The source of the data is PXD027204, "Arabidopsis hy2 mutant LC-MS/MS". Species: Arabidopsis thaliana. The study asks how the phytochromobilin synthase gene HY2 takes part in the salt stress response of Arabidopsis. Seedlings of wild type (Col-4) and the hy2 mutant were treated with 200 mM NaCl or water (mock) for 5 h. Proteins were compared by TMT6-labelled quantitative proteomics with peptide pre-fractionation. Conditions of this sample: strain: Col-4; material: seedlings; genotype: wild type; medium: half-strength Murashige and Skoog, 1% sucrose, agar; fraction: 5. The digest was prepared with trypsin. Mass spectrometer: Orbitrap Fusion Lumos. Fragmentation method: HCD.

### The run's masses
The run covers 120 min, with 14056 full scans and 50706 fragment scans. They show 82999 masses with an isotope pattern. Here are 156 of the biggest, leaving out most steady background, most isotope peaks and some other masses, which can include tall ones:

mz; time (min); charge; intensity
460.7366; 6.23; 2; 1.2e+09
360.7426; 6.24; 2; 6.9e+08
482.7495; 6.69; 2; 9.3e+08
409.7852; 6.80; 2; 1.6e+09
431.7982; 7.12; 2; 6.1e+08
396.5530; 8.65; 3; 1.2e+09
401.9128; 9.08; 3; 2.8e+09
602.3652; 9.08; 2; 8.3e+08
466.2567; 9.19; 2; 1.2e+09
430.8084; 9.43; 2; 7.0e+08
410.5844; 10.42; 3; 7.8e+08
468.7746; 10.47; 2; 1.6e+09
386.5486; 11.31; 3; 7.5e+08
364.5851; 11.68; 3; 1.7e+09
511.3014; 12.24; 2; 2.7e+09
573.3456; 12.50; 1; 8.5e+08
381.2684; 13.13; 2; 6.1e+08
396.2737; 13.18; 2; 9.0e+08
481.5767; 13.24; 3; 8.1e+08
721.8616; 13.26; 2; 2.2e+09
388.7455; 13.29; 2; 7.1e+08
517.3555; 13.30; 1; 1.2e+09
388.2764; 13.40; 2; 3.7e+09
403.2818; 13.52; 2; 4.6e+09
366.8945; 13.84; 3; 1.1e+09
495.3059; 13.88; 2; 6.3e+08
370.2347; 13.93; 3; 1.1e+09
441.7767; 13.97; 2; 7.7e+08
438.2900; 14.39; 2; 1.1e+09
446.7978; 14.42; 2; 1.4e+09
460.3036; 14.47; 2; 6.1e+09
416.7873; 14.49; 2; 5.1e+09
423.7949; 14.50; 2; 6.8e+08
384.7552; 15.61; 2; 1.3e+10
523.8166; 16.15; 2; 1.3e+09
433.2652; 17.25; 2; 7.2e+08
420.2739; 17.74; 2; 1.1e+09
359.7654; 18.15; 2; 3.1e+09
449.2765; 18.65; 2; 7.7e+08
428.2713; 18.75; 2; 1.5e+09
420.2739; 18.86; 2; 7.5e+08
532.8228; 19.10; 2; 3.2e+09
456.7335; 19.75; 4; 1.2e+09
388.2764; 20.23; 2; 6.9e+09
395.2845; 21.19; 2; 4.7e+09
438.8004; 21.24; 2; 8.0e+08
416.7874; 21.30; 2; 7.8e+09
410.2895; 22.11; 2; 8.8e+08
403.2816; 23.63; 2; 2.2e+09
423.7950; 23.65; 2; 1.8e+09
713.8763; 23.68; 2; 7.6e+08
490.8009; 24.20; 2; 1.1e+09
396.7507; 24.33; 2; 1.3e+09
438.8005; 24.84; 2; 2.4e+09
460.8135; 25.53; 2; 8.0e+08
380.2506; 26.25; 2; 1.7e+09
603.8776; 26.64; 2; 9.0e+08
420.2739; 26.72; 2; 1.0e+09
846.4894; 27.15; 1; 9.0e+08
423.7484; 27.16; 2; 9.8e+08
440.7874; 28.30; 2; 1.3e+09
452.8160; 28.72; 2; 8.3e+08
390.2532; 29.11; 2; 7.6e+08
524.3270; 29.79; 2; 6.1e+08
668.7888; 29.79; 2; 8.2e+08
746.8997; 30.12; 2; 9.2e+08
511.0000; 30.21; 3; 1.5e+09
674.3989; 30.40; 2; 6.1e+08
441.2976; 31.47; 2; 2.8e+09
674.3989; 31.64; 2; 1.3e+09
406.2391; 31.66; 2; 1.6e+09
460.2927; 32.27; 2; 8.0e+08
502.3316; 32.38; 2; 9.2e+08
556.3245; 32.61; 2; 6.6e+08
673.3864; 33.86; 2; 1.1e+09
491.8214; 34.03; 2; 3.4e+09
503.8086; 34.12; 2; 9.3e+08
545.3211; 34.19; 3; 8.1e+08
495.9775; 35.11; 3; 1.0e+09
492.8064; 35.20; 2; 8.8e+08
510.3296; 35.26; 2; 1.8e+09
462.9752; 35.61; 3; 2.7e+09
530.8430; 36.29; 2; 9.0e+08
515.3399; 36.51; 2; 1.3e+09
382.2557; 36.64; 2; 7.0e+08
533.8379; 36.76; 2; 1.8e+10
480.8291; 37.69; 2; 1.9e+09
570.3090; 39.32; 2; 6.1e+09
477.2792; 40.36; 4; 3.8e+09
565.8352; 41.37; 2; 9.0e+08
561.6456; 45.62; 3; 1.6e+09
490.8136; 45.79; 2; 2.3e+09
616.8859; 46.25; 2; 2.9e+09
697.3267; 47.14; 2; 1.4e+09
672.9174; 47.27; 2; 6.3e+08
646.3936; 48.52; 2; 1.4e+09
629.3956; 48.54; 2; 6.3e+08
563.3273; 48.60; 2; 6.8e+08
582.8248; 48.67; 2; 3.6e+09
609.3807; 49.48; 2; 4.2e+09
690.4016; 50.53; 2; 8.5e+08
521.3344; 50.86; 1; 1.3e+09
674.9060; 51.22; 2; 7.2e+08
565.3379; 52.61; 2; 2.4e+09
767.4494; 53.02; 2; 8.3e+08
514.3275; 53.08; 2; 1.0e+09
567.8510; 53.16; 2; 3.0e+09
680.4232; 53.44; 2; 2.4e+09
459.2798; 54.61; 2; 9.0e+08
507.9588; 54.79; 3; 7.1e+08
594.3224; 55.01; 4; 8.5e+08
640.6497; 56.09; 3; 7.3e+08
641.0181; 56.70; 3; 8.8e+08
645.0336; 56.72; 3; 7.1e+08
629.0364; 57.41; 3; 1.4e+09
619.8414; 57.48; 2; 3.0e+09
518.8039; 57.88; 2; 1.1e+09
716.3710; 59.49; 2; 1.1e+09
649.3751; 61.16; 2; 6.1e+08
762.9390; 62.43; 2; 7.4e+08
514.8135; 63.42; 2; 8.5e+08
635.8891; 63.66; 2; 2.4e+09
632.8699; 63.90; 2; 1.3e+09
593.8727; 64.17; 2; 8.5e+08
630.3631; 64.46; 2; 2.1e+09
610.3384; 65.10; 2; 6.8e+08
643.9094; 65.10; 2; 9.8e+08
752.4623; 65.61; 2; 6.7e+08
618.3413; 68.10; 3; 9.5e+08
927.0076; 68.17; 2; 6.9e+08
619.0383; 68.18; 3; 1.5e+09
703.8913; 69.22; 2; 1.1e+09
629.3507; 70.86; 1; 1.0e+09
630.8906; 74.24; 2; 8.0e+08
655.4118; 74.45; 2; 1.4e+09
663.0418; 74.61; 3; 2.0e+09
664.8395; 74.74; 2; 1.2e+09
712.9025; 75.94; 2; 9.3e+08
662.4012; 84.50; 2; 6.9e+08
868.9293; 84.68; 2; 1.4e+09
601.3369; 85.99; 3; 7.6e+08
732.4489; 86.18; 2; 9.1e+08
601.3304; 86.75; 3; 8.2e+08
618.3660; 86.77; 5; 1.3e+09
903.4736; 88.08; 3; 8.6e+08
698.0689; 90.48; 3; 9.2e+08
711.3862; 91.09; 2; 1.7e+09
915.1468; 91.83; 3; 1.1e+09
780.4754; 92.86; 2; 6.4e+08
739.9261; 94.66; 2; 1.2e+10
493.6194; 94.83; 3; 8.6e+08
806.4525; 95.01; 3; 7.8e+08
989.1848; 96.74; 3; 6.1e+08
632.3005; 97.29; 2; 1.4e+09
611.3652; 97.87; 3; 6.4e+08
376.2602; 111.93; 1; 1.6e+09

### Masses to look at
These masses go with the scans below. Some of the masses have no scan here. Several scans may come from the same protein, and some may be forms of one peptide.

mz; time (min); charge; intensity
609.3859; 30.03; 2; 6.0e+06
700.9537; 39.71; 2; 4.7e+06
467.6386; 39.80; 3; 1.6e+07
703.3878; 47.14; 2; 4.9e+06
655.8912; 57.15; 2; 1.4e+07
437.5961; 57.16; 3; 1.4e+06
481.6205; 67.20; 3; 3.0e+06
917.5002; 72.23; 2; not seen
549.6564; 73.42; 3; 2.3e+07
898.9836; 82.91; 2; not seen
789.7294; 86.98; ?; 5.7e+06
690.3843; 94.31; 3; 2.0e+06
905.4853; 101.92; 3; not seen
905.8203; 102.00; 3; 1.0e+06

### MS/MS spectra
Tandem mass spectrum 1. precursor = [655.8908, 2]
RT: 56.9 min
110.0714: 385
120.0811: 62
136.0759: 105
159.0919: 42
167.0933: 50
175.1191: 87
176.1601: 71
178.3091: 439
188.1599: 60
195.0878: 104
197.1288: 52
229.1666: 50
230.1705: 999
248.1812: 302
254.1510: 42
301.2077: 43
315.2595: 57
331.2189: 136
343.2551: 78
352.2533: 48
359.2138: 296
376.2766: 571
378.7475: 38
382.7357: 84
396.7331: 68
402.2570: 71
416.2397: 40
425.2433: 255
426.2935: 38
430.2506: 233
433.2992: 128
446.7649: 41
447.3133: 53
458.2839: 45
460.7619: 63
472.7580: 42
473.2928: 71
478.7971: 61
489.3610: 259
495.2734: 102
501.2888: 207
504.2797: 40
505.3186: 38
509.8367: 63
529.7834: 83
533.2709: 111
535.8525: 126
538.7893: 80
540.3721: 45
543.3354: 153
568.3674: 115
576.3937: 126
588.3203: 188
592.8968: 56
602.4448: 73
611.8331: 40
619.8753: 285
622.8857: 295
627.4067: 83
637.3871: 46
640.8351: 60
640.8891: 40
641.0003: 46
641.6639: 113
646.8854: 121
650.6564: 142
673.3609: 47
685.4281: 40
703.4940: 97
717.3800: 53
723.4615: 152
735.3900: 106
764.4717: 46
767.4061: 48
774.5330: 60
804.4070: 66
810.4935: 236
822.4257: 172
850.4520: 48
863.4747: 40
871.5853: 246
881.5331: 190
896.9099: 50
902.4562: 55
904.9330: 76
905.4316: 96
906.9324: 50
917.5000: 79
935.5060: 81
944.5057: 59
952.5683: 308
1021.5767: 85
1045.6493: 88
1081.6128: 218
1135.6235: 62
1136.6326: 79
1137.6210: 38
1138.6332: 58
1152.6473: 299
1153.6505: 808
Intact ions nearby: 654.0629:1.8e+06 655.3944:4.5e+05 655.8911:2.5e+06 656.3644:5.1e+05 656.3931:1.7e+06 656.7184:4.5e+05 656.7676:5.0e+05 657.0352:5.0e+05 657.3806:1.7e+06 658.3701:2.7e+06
Proposed sequence: (+229.16)-EAASFSLK(+229.16) (prob. 0.99)
Protein: Proline-tRNA ligase (DUF1680) (At5g12950, Q9LXU4)
Peak identities: 120.08 Imm-F | 230.17 intact tag | 331.22 a1 | 359.21 b1 | 376.28 y1 | 402.26 a2 | 430.25 b2 | 473.29 a3 | 489.36 y2 | 501.29 b3 | 576.39 y3 | 588.32 b4 | 646.89 prec-H2O++ | 717.38 b5-H2O | 723.46 y4 | 735.39 b5 | 804.41 b6-H2O | 810.49 y5 | 822.43 b6 | 881.53 y6 | 917.50 b7-H2O | 935.51 b7 | 952.57 y7

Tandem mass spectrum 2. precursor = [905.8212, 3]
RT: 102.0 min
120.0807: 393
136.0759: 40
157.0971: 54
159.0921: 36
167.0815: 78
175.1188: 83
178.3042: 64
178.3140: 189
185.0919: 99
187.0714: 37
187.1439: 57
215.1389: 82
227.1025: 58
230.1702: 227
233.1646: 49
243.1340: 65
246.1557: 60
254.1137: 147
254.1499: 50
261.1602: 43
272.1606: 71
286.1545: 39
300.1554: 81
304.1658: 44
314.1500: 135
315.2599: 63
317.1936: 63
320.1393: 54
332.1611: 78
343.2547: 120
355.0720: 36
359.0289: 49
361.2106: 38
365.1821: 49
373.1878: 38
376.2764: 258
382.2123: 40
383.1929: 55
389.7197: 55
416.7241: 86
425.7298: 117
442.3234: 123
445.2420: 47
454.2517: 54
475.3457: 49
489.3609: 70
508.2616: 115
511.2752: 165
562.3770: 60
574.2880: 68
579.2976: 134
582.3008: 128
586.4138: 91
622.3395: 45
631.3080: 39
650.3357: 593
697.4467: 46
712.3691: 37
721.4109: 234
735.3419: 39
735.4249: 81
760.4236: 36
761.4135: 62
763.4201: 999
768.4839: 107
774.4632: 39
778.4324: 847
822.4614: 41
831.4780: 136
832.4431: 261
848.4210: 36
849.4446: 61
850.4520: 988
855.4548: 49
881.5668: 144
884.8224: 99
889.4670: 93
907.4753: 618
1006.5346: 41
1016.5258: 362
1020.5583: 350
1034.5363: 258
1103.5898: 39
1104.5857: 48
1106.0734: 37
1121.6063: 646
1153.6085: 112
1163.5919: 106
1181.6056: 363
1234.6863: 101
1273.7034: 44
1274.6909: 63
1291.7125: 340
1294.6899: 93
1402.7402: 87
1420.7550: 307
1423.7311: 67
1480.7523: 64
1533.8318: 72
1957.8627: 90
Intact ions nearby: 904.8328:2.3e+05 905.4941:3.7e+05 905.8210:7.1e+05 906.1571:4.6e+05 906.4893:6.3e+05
Proposed sequence: (+229.16)-YDAAISPSFIEGLTLEGPIGHAAR via the M+1 peak (prob. 0.99)
Protein: Alternative NAD(P)H-ubiquinone oxidoreductase C1, chloroplastic/mitochondrial (NDC1, Q8GXR9)
Peak identities: 120.08 Imm-F | 136.08 Imm-Y | 157.10 internal-SP-CO | 167.08 internal-SP-H2O | 175.12 y1 | 185.09 internal-SP | 187.07 internal-DA | 187.14 internal-LT-CO | 215.14 internal-LT | 230.17 intact tag | 233.16 internal-FI-CO | 243.13 internal-IE | 246.16 y2 | 254.15 internal-AIS-H2O | 261.16 internal-FI | 272.16 internal-AIS | 300.16 internal-IEG | 304.17 y6-NH3++ | 314.15 internal-PSF-H2O | 317.19 y3 | 332.16 internal-PSF | 361.21 y7++ | 389.72 y8++ | 445.24 internal-PSFI | 454.25 y4 | 508.26 b2 | 511.28 y5 | 574.29 internal-PSFIE | 579.30 b3 | 622.34 a4 | 631.31 internal-PSFIEG | 650.34 b4 | 721.41 y7 | 735.42 a5 | 763.42 b5 | 778.43 y8 | 822.46 a6 | 832.44 b6-H2O | 850.45 b6 | 889.47 y9-H2O | 907.48 y9 | 1006.53 a8 | 1016.53 b8-H2O | 1020.56 y10 | 1034.54 b8 | 1103.59 y11-H2O | 1104.59 y11-NH3 | 1121.61 y11 | 1153.61 a9 | 1163.59 b9-H2O | 1181.61 b9 | 1234.69 y12 | 1273.70 y13-H2O | 1274.69 y13-NH3 | 1291.71 y13 | 1294.69 b10 | 1402.74 y14-H2O | 1420.76 y14 | 1423.73 b11 | 1480.75 b12 | 1533.83 y15

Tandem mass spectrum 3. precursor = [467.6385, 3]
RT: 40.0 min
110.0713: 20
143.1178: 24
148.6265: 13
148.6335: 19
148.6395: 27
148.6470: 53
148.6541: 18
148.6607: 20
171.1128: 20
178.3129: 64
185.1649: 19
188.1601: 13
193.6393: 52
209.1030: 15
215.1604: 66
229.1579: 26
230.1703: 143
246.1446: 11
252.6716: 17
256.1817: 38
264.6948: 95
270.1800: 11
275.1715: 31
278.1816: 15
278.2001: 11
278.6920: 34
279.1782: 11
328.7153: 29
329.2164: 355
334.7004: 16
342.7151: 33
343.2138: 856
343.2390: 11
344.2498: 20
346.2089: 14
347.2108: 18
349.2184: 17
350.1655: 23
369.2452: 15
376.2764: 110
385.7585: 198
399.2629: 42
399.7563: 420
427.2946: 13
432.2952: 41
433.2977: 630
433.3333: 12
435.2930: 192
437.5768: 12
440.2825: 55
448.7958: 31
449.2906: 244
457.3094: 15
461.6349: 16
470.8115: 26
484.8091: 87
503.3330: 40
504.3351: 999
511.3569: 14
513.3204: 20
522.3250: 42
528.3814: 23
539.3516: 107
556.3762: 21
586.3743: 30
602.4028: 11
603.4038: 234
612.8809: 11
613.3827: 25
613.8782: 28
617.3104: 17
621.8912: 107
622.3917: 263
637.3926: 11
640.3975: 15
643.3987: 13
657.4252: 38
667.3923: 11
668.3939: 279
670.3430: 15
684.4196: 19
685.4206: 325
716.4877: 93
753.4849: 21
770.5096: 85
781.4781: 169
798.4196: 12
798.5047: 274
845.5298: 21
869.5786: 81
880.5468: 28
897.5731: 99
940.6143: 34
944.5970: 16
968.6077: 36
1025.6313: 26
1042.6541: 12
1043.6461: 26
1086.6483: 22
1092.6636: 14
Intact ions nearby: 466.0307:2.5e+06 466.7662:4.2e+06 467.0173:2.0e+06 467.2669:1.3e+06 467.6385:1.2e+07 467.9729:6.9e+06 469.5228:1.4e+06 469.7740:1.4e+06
Proposed sequence: (+229.16)-RAVELVAGK(+229.16) (prob. 0.99)
Protein: BIIDXI-like protein At5g11420 (At5g11420, Q9LYE7) (or a close relative)
Peak identities: 143.12 internal-AV-CO | 171.11 internal-AV | 193.64 b1++ | 229.16 b2++ | 230.17 intact tag | 252.67 y3++ | 270.18 b3-NH3++ | 278.69 b3++ | 334.70 b4-NH3++ | 343.21 b4++ | 376.28 y1 | 399.76 b5++ | 433.30 y2 | 440.28 b2-NH3 | 449.29 b6++ | 457.31 b2 | 461.63 prec-H2O+++ | 484.81 b7++ | 504.34 y3 | 513.32 b8++ | 528.38 a3 | 539.35 b3-NH3 | 556.38 b3 | 586.37 y4-NH3 | 603.40 y4 | 657.43 a4 | 668.39 b4-NH3 | 685.42 b4 | 716.49 y5 | 770.51 a5 | 781.48 b5-NH3 | 798.50 b5 | 845.53 y6 | 869.58 a6 | 880.55 b6-NH3 | 897.57 b6 | 940.61 a7 | 944.60 y7 | 968.61 b7 | 1025.63 b8

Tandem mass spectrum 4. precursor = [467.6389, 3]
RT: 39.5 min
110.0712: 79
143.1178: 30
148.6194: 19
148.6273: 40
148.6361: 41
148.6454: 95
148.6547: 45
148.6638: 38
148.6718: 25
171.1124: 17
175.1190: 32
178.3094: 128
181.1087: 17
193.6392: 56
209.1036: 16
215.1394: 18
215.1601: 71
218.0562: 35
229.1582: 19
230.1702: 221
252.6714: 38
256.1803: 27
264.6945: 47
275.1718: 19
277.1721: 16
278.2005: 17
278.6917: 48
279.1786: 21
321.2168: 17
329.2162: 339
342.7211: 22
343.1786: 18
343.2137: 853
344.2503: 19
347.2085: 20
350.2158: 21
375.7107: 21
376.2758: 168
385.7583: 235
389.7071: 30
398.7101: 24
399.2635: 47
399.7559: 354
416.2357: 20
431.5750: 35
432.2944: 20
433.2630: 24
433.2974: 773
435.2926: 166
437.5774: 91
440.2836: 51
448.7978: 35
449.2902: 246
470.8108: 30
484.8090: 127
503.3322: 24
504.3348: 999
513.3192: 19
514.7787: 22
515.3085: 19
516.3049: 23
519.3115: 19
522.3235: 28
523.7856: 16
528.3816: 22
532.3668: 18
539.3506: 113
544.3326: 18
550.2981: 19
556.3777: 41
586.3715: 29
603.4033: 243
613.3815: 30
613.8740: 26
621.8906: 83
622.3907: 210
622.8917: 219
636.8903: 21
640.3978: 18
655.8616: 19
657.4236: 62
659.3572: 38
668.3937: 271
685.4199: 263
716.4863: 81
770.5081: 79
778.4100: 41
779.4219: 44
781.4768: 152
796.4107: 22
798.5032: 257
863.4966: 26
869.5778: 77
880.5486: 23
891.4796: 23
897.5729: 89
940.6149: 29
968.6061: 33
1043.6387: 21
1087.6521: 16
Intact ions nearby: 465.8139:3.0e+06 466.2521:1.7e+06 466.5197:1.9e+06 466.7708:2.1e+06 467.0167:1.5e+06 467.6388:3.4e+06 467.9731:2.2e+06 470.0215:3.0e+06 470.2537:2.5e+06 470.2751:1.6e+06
Same precursor as scan 3. The peaks in common include scan 3's b7++, b8++, y1, y2, y3, y3++, y4 and y5.
Proposed sequence: (+229.16)-RAVELVAGK(+229.16) (prob. 0.99)
Protein: BIIDXI-like protein At5g11420 (At5g11420, Q9LYE7) (or a close relative)
Peak identities: 143.12 internal-AV-CO | 171.11 internal-AV | 193.64 b1++ | 229.16 b2++ | 230.17 intact tag | 252.67 y3++ | 278.69 b3++ | 343.21 b4++ | 376.28 y1 | 399.76 b5++ | 433.30 y2 | 440.28 b2-NH3 | 449.29 b6++ | 484.81 b7++ | 504.33 y3 | 513.32 b8++ | 528.38 a3 | 539.35 b3-NH3 | 556.38 b3 | 586.37 y4-NH3 | 603.40 y4 | 657.42 a4 | 668.39 b4-NH3 | 685.42 b4 | 716.49 y5 | 770.51 a5 | 781.48 b5-NH3 | 798.50 b5 | 869.58 a6 | 880.55 b6-NH3 | 897.57 b6 | 940.61 a7 | 968.61 b7

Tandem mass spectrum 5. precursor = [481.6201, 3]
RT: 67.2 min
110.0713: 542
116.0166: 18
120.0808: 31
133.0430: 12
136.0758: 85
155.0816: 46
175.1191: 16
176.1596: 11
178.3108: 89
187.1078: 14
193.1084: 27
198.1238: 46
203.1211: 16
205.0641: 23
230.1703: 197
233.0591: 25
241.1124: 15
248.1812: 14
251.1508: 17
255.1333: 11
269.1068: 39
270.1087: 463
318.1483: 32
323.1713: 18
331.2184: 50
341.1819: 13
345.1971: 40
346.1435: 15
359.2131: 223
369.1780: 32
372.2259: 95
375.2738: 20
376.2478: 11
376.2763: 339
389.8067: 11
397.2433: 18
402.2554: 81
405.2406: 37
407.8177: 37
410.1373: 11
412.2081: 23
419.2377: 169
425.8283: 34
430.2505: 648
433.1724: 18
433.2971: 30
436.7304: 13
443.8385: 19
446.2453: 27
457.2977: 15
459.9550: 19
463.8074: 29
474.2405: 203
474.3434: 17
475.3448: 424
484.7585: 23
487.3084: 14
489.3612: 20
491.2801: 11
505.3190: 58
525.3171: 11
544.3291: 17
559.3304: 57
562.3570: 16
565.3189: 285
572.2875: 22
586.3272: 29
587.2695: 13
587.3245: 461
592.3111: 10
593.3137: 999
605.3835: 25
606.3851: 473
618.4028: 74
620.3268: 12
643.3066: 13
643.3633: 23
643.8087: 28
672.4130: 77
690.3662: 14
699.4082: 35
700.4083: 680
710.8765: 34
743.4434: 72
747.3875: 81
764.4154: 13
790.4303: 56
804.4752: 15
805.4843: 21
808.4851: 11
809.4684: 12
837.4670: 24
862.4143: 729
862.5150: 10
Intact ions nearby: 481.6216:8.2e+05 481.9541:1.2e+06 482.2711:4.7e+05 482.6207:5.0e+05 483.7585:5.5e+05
Proposed sequence: (+229.16)-DELLHMVK(+229.16) (prob. 0.99)
Protein: Scarecrow-like protein 1 (SCL1, Q9SDQ3)
Peak identities: 110.07 Imm-H | 230.17 intact tag | 345.20 b1 | 372.23 y4++ | 376.28 y1 | 419.24 b5++ | 446.25 a2 | 474.24 b2 | 475.34 y2 | 484.76 b6++ | 559.33 a3 | 587.32 b3 | 606.39 y3 | 672.41 a4 | 700.41 b4 | 743.44 y4 | 809.47 a5 | 837.47 b5

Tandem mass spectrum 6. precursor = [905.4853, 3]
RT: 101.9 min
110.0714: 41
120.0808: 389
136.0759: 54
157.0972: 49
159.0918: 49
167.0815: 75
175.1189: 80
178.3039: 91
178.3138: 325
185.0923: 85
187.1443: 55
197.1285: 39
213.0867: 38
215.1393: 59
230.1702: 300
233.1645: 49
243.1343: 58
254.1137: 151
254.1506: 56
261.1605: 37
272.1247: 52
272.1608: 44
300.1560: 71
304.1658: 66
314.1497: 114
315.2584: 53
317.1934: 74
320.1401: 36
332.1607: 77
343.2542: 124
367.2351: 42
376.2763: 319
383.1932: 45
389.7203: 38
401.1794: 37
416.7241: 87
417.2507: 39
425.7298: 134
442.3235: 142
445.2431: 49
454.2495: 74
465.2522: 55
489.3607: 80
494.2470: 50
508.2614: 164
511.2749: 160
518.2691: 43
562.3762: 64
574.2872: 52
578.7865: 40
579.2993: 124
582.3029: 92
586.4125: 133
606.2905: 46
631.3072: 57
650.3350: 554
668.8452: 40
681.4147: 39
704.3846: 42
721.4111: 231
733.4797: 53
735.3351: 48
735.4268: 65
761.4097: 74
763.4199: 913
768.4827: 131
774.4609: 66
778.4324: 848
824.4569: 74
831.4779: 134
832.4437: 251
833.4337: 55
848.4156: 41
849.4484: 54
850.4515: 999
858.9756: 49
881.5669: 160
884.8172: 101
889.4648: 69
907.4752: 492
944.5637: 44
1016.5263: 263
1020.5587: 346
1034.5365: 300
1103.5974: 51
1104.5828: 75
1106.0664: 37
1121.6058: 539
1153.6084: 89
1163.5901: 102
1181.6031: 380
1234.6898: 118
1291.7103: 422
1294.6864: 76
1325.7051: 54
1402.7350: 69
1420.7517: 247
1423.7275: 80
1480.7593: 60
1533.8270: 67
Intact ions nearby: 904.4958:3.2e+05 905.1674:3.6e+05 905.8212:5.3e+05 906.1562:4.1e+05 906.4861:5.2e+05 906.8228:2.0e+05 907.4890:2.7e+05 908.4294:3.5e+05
Proposed sequence: (+229.16)-YDAAISPSFIEGLTLEGPIGHAAR (prob. 0.99)
Protein: Alternative NAD(P)H-ubiquinone oxidoreductase C1, chloroplastic/mitochondrial (NDC1, Q8GXR9)
Peak identities: 110.07 Imm-H | 120.08 Imm-F | 136.08 Imm-Y | 157.10 internal-SP-CO | 167.08 internal-SP-H2O | 175.12 y1 | 185.09 internal-SP | 187.14 internal-LT-CO | 197.13 internal-LT-H2O | 215.14 internal-LT | 230.17 intact tag | 233.16 internal-FI-CO | 243.13 internal-IE | 254.11 internal-SPS-H2O | 254.15 internal-AIS-H2O | 261.16 internal-FI | 272.12 internal-SPS | 272.16 internal-AIS | 300.16 internal-IEG | 304.17 y6-NH3++ | 314.15 internal-PSF-H2O | 317.19 y3 | 332.16 internal-PSF | 389.72 y8++ | 445.24 internal-PSFI | 454.25 y4 | 494.25 y5-NH3 | 508.26 b2 | 511.27 y5 | 574.29 internal-PSFIE | 579.30 b3 | 631.31 internal-PSFIEG | 650.34 b4 | 704.38 y7-NH3 | 721.41 y7 | 735.43 a5 | 761.41 y8-NH3 | 763.42 b5 | 778.43 y8 | 832.44 b6-H2O | 850.45 b6 | 889.46 y9-H2O | 907.48 y9 | 1016.53 b8-H2O | 1020.56 y10 | 1034.54 b8 | 1103.60 y11-H2O | 1104.58 y11-NH3 | 1121.61 y11 | 1153.61 a9 | 1163.59 b9-H2O | 1181.60 b9 | 1234.69 y12 | 1291.71 y13 | 1294.69 b10 | 1402.74 y14-H2O | 1420.75 y14 | 1423.73 b11 | 1480.76 b12 | 1533.83 y15

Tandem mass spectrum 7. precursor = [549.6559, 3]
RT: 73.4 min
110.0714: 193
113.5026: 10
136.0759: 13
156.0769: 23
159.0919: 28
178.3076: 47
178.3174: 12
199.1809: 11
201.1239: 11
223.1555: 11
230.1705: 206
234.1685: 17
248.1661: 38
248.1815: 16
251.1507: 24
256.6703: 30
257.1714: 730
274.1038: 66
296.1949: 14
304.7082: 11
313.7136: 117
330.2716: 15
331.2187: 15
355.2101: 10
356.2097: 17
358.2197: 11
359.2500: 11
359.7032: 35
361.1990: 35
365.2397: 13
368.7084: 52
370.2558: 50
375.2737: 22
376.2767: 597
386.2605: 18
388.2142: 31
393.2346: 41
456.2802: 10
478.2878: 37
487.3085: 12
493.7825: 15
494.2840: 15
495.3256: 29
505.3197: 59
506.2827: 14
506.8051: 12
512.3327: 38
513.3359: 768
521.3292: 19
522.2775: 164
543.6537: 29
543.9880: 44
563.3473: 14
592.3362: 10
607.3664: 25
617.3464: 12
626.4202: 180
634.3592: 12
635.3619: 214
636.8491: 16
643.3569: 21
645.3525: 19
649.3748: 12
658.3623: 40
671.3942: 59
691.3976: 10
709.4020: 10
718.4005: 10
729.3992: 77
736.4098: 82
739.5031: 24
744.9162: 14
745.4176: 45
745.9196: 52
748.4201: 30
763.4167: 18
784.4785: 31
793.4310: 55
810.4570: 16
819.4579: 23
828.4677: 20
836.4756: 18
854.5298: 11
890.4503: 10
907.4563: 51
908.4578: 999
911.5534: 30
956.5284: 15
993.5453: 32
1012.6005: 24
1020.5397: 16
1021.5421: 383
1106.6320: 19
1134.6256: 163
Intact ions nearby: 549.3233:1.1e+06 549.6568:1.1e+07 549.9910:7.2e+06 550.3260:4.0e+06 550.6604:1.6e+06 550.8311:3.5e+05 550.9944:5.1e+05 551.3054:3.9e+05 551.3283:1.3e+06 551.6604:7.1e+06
Proposed sequence: (+229.16)-YEITGDLLHK(+229.16) (prob. 0.99)
Protein: Proline-tRNA ligase (DUF1680) (At5g12950, Q9LXU4)
Peak identities: 110.07 Imm-H | 136.08 Imm-Y | 223.16 internal-LH-CO | 230.17 intact tag | 251.15 internal-LH | 257.17 y2++ | 274.10 internal-TGD | 313.71 y3++ | 359.25 y1-NH3 | 365.24 a1 | 370.26 y4++ | 376.28 y1 | 393.23 b1 | 456.28 y6++ | 494.28 a2 | 495.33 y2-H2O | 506.81 y7++ | 513.34 y2 | 522.28 b2 | 543.65 prec-H2O+++ | 543.99 prec-H2O+++ isotope | 563.35 y8++ | 607.37 a3 | 617.35 b3-H2O | 626.42 y3 | 635.36 b3 | 718.40 b4-H2O | 736.41 b4 | 739.50 y4 | 793.43 b5 | 854.53 y5 | 890.45 b6-H2O | 908.46 b6 | 911.55 y6 | 993.55 a7 | 1012.60 y7 | 1021.54 b7 | 1106.63 a8 | 1134.63 b8
Another precursor seems to contribute: (+229.16)-VINDLVNGSEK(+229.16) (3+), giving 505.32 y2 | 649.37 y4 | 671.39 b4 | 763.42 y5 | 784.48 b5

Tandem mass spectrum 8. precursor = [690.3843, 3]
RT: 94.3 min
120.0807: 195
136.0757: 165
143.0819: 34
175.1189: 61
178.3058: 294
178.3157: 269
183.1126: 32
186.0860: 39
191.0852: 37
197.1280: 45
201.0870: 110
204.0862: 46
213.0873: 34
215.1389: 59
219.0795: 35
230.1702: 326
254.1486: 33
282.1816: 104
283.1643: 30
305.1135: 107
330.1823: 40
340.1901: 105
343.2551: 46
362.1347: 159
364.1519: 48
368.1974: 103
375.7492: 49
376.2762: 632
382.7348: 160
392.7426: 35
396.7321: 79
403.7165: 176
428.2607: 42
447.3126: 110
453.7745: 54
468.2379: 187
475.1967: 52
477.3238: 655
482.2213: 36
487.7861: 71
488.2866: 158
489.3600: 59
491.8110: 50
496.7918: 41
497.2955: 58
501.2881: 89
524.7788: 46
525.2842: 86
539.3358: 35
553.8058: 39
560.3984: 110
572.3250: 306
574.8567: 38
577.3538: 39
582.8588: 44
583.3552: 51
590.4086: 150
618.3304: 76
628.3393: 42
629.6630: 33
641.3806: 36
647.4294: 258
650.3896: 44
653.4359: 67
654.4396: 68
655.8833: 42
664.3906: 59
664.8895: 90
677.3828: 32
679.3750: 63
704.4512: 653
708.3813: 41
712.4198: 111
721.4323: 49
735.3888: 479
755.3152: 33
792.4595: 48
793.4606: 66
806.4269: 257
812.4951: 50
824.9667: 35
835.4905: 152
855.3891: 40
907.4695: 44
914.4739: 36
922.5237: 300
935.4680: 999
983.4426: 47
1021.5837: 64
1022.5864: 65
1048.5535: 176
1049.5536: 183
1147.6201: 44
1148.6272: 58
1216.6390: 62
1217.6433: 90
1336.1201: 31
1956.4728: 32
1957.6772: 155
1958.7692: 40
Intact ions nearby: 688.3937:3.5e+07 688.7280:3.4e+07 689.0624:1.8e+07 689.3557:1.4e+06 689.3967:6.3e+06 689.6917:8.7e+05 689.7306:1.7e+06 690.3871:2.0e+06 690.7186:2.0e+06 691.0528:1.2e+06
Proposed sequence: (+229.16)-EAAAYAEIVSMGGITK(+229.16) (prob. 0.99)
Protein: LS1-like protein (T18N14.40, Q9SCU2)
Peak identities: 136.08 Imm-Y | 143.08 internal-AA | 191.09 internal-SM-CO | 197.13 internal-IT-H2O | 201.09 internal-AE | 215.14 internal-IT | 219.08 internal-SM | 230.17 intact tag | 364.15 internal-YAE | 376.28 y1 | 477.32 y2 | 501.29 b3 | 572.33 b4 | 590.41 y3 | 647.43 y4 | 704.45 y5 | 735.39 b5 | 806.43 b6 | 835.49 y6 | 907.47 a7 | 922.52 y7 | 935.47 b7 | 1021.58 y8 | 1022.59 y8 isotope | 1048.55 b8 | 1049.55 b8 isotope | 1147.62 b9 | 1148.63 b9 isotope | 1216.64 b10-H2O | 1217.64 b10-H2O isotope
Another precursor seems to contribute: (+229.16)-AGSPVAVLYGAVGTDC(+57.02)FR (3+), giving 175.12 y1 | 482.22 y3 | 641.38 b5 | 712.42 b6 | 755.32 y6

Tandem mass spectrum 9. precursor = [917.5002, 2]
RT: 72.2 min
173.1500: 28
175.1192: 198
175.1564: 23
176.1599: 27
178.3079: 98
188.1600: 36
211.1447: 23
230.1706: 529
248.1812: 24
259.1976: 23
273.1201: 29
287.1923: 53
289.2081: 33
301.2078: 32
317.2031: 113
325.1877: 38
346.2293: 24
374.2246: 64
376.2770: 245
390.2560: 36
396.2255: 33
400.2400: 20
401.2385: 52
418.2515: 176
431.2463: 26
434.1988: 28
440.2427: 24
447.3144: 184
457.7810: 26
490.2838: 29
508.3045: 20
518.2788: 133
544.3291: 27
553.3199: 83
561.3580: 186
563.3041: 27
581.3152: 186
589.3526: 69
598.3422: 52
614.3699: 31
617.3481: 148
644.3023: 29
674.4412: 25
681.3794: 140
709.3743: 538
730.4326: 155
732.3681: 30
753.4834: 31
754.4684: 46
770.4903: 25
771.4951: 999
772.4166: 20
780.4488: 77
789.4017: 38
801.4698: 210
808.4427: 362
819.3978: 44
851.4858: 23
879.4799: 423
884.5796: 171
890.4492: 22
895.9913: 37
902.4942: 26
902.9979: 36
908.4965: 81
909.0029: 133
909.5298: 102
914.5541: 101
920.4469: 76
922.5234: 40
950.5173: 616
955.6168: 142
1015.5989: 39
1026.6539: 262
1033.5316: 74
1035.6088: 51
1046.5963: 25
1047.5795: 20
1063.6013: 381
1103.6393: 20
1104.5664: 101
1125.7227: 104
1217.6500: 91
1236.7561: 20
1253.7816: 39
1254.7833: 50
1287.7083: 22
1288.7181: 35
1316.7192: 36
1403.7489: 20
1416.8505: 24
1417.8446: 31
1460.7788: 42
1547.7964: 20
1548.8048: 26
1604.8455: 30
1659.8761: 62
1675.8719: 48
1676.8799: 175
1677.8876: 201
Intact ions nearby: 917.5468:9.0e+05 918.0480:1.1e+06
Proposed sequence: (+229.16)-GSGSVLALTSANLSGDR (prob. 0.99)
Protein: Threonylcarbamoyl-AMP synthase (MUP24.1, F4K0E6)
Peak identities: 175.12 y1 | 230.17 intact tag | 259.20 a1 | 273.12 y2-NH3 | 287.19 b1 | 346.23 a2 | 374.22 b2 | 431.25 b3 | 434.20 y4 | 490.28 a4 | 518.28 b4 | 589.35 a5 | 617.35 b5 | 644.30 y6-NH3 | 730.43 b6 | 732.37 y7 | 801.47 b7 | 819.40 y8 | 908.50 prec-H2O++ | 909.00 prec-H2O++ isotope | 914.55 b8 | 920.45 y9 | 1015.60 b9 | 1033.53 y10 | 1104.57 y11 | 1217.65 y12 | 1287.71 b12 | 1316.72 y13 | 1403.75 y14 | 1460.78 y15 | 1547.80 y16 | 1548.80 y16 isotope | 1659.88 b16
Another precursor seems to contribute: (+229.16)-STYQVAALPLNAK(+229.16) (2+), giving 376.28 y1 | 418.25 b2 | 447.31 y2 | 561.36 y3 | 581.32 b3 | 674.44 y4 | 709.37 b4 | 771.50 y5 | 808.44 b5 | 879.48 b6 | 884.58 y6 | 950.52 b7 | 955.62 y7 | 1026.65 y8 | 1063.60 b8 | 1125.72 y9 | 1253.78 y10 | 1416.85 y11

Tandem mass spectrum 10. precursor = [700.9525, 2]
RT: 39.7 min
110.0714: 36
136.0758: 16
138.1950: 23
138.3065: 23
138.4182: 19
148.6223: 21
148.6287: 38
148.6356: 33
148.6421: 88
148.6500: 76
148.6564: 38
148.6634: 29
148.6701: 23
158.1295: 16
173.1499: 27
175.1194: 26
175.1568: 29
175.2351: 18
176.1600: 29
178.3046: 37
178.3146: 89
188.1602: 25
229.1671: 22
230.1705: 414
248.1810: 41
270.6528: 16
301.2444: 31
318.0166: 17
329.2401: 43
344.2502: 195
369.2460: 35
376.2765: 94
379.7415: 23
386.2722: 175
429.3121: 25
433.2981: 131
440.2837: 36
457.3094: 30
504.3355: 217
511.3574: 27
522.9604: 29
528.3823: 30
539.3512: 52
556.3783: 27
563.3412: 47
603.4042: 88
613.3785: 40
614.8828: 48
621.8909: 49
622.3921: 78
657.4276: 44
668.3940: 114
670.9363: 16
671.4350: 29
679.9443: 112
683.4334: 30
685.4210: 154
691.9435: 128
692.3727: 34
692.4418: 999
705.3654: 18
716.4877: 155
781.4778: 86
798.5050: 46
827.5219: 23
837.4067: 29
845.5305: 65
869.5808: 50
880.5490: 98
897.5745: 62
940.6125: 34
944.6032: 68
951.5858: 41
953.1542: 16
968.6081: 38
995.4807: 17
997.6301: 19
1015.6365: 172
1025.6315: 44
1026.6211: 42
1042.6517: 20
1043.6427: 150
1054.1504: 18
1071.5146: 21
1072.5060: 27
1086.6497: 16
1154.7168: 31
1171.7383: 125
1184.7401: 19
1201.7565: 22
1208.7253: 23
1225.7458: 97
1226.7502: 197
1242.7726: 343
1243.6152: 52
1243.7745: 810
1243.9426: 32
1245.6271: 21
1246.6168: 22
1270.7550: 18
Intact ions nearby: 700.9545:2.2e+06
The same neutral mass as scan 3, in a different charge state and at about the same time. Recurring here: that scan's b8, y1, y2, y3, y4, y5, y6 and y7.
Proposed sequence: (+229.16)-RAVELVAGK(+229.16) (prob. 0.99)
Protein: BIIDXI-like protein At5g11420 (At5g11420, Q9LYE7) (or a close relative)
Peak identities: 230.17 intact tag | 376.28 y1 | 386.27 b1 | 429.31 a2 | 433.30 y2 | 440.28 b2-NH3 | 457.31 b2 | 504.34 y3 | 528.38 a3 | 539.35 b3-NH3 | 556.38 b3 | 603.40 y4 | 657.43 a4 | 668.39 b4-NH3 | 685.42 b4 | 691.94 prec-H2O++ | 692.44 prec-NH3++ | 716.49 y5 | 781.48 b5-NH3 | 798.51 b5 | 827.52 y6-H2O | 845.53 y6 | 869.58 a6 | 880.55 b6-NH3 | 897.57 b6 | 940.61 a7 | 944.60 y7 | 951.59 b7-NH3 | 968.61 b7 | 997.63 y8-H2O | 1015.64 y8 | 1025.63 b8

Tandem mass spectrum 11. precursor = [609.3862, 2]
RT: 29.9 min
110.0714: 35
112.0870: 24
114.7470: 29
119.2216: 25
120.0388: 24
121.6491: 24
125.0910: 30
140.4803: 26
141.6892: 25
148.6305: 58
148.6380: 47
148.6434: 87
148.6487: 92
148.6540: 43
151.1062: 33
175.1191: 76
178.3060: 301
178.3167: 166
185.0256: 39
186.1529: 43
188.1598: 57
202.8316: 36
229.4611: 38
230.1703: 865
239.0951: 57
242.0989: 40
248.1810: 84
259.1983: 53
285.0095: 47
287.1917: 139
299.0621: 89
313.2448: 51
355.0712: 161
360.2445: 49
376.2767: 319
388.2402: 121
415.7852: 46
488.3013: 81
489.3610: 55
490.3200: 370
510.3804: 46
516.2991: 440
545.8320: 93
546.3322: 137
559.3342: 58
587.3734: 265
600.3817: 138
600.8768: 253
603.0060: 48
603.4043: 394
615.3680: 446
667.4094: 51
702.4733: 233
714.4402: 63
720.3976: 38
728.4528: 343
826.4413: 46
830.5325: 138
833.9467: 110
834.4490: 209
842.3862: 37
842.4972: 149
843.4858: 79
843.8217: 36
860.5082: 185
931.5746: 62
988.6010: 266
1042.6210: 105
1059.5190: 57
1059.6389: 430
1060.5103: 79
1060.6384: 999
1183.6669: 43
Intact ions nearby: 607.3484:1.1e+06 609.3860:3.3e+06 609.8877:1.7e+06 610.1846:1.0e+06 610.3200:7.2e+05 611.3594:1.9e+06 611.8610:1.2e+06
Proposed sequence: (+229.16)-GTQVINK(+229.16) (prob. 0.99)
Protein: BIIDXI-like protein At5g11420 (At5g11420, Q9LYE7)
Peak identities: 230.17 intact tag | 259.20 a1 | 287.19 b1 | 360.24 a2 | 376.28 y1 | 388.24 b2 | 488.30 a3 | 490.32 y2 | 516.30 b3 | 587.37 a4 | 600.38 prec-H2O++ | 600.88 prec-NH3++ | 603.40 y3 | 615.37 b4 | 702.47 y4 | 728.45 b5 | 830.53 y5 | 842.50 b6 | 931.57 y6

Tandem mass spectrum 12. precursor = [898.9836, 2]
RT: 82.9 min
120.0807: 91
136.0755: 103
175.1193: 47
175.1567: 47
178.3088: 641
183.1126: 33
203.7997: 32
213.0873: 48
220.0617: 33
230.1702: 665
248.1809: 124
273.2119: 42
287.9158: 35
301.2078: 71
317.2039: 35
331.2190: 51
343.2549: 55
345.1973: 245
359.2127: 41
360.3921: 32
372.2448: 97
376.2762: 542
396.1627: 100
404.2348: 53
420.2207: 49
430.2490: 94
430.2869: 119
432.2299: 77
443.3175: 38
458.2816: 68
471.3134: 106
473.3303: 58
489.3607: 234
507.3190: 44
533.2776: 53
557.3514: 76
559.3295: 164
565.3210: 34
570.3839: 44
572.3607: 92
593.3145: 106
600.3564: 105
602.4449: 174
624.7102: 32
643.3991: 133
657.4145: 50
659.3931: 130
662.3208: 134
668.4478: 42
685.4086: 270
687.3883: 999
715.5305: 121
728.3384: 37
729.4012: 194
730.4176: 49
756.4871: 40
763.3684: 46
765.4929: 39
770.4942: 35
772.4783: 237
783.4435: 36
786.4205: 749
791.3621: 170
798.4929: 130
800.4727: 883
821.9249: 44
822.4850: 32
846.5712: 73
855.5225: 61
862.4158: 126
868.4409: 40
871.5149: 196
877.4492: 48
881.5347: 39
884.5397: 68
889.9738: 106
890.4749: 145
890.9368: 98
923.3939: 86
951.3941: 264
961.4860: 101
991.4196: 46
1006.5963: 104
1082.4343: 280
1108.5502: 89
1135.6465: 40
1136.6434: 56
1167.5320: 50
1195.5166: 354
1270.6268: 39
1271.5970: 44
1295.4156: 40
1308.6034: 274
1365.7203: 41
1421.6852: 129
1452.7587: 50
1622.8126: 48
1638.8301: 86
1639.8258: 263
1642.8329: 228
Proposed sequence: (+229.16)-DSTEEC(+57.02)MLLLK(+229.16) (prob. 0.99)
Protein: hypothetical protein (AT9943_LOCUS4307, A0A7G2E2D3)
Peak identities: 230.17 intact tag | 317.20 a1 | 345.20 b1 | 376.28 y1 | 404.23 a2 | 432.23 b2 | 489.36 y2 | 533.28 b3 | 602.44 y3 | 662.32 b4 | 715.53 y4 | 763.37 a5 | 791.36 b5 | 846.57 y5 | 889.97 prec-H2O++ | 890.47 prec-NH3++ | 923.39 a6 | 951.39 b6 | 1006.60 y6 | 1082.43 b7 | 1135.65 y7 | 1136.64 y7 isotope | 1167.53 a8 | 1195.52 b8 | 1308.60 b9 | 1421.69 b10 | 1452.76 y10

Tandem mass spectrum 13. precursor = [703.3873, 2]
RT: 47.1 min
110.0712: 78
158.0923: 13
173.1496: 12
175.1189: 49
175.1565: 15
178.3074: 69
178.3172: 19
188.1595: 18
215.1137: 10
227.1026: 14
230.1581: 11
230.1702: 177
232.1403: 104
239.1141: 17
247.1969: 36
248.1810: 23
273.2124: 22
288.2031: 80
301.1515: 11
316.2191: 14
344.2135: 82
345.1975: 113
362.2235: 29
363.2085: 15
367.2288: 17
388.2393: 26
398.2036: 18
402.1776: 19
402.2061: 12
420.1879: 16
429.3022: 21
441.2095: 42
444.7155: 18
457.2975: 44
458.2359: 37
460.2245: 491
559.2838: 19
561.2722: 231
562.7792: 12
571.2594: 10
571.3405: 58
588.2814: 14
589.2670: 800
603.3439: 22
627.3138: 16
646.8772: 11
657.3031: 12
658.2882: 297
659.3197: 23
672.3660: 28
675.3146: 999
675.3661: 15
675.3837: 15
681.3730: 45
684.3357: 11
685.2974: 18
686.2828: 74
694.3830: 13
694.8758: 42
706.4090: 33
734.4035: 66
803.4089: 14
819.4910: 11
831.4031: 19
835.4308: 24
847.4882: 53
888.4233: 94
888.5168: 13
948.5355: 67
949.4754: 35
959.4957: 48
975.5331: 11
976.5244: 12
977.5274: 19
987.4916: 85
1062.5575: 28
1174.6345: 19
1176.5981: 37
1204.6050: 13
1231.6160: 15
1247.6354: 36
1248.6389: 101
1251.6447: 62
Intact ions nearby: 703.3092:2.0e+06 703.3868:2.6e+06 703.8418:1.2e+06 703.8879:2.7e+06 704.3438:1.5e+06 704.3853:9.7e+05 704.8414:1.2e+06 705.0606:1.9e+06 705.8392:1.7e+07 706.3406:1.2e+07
Proposed sequence: (+229.16)-NINYITPEGR (prob. 0.99)
Protein: hypothetical protein (AT9943_LOCUS4307, A0A7G2E2D3)
Peak identities: 158.09 y1-NH3 | 175.12 y1 | 215.11 y2-NH3 | 230.17 intact tag | 232.14 y2 | 316.22 a1 | 344.21 b1 | 429.30 a2 | 441.21 y4-NH3 | 457.30 b2 | 458.24 y4 | 559.28 y5 | 571.34 b3 | 672.37 y6 | 694.38 prec-H2O++ | 694.88 prec-NH3++ | 706.41 a4 | 734.40 b4 | 819.49 a5 | 835.43 y7 | 847.49 b5 | 948.54 b6 | 949.48 y8 | 1062.56 y9 | 1174.63 b8

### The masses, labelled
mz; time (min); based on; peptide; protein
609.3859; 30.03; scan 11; (+229.16)-GTQVINK(+229.16); At5g11420
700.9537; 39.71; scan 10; (+229.16)-RAVELVAGK(+229.16); At5g11420 (or a close relative)
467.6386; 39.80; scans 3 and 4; (+229.16)-RAVELVAGK(+229.16); At5g11420 (or a close relative)
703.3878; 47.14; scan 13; (+229.16)-NINYITPEGR; hypothetical protein (A0A7G2E2D3)
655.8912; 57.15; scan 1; (+229.16)-EAASFSLK(+229.16); Proline-tRNA ligase (DUF1680) (Q9LXU4)
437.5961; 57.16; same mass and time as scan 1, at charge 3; (+229.16)-EAASFSLK(+229.16); Proline-tRNA ligase (DUF1680) (Q9LXU4)
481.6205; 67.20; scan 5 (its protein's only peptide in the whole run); (+229.16)-DELLHMVK(+229.16); SCL1 (rests on one peptide)
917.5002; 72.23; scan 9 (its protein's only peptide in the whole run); (+229.16)-GSGSVLALTSANLSGDR; MUP24.1 (rests on one peptide)
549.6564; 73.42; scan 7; (+229.16)-YEITGDLLHK(+229.16); Proline-tRNA ligase (DUF1680) (Q9LXU4)
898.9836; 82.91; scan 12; (+229.16)-DSTEEC(+57.02)MLLLK(+229.16); hypothetical protein (A0A7G2E2D3)
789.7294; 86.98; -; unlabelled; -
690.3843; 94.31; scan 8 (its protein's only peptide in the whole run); (+229.16)-EAAAYAEIVSMGGITK(+229.16); T18N14.40 (rests on one peptide)
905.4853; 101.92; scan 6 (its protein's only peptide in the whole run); (+229.16)-YDAAISPSFIEGLTLEGPIGHAAR; NDC1 (rests on one peptide)
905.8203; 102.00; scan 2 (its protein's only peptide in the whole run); (+229.16)-YDAAISPSFIEGLTLEGPIGHAAR via the M+1 peak; NDC1 (rests on one peptide)

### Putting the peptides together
- Scans 1 and 7: 2 peptides of Proline-tRNA ligase (DUF1680) (At5g12950, Q9LXU4). These scans cover residues 352-361 and 813-820 of its 861 residues.
- Scans 3, 4, 10 and 11: 2 peptides of BIIDXI-like protein At5g11420 (At5g11420, Q9LYE7). These scans cover residues 44-50 and 253-261 of its 366 residues. 1 of the peptides could also come from a close relative.
- Scans 12 and 13: 2 peptides of hypothetical protein (AT9943_LOCUS4307, A0A7G2E2D3). These scans cover residues 597-606 and 736-746 of its 1133 residues.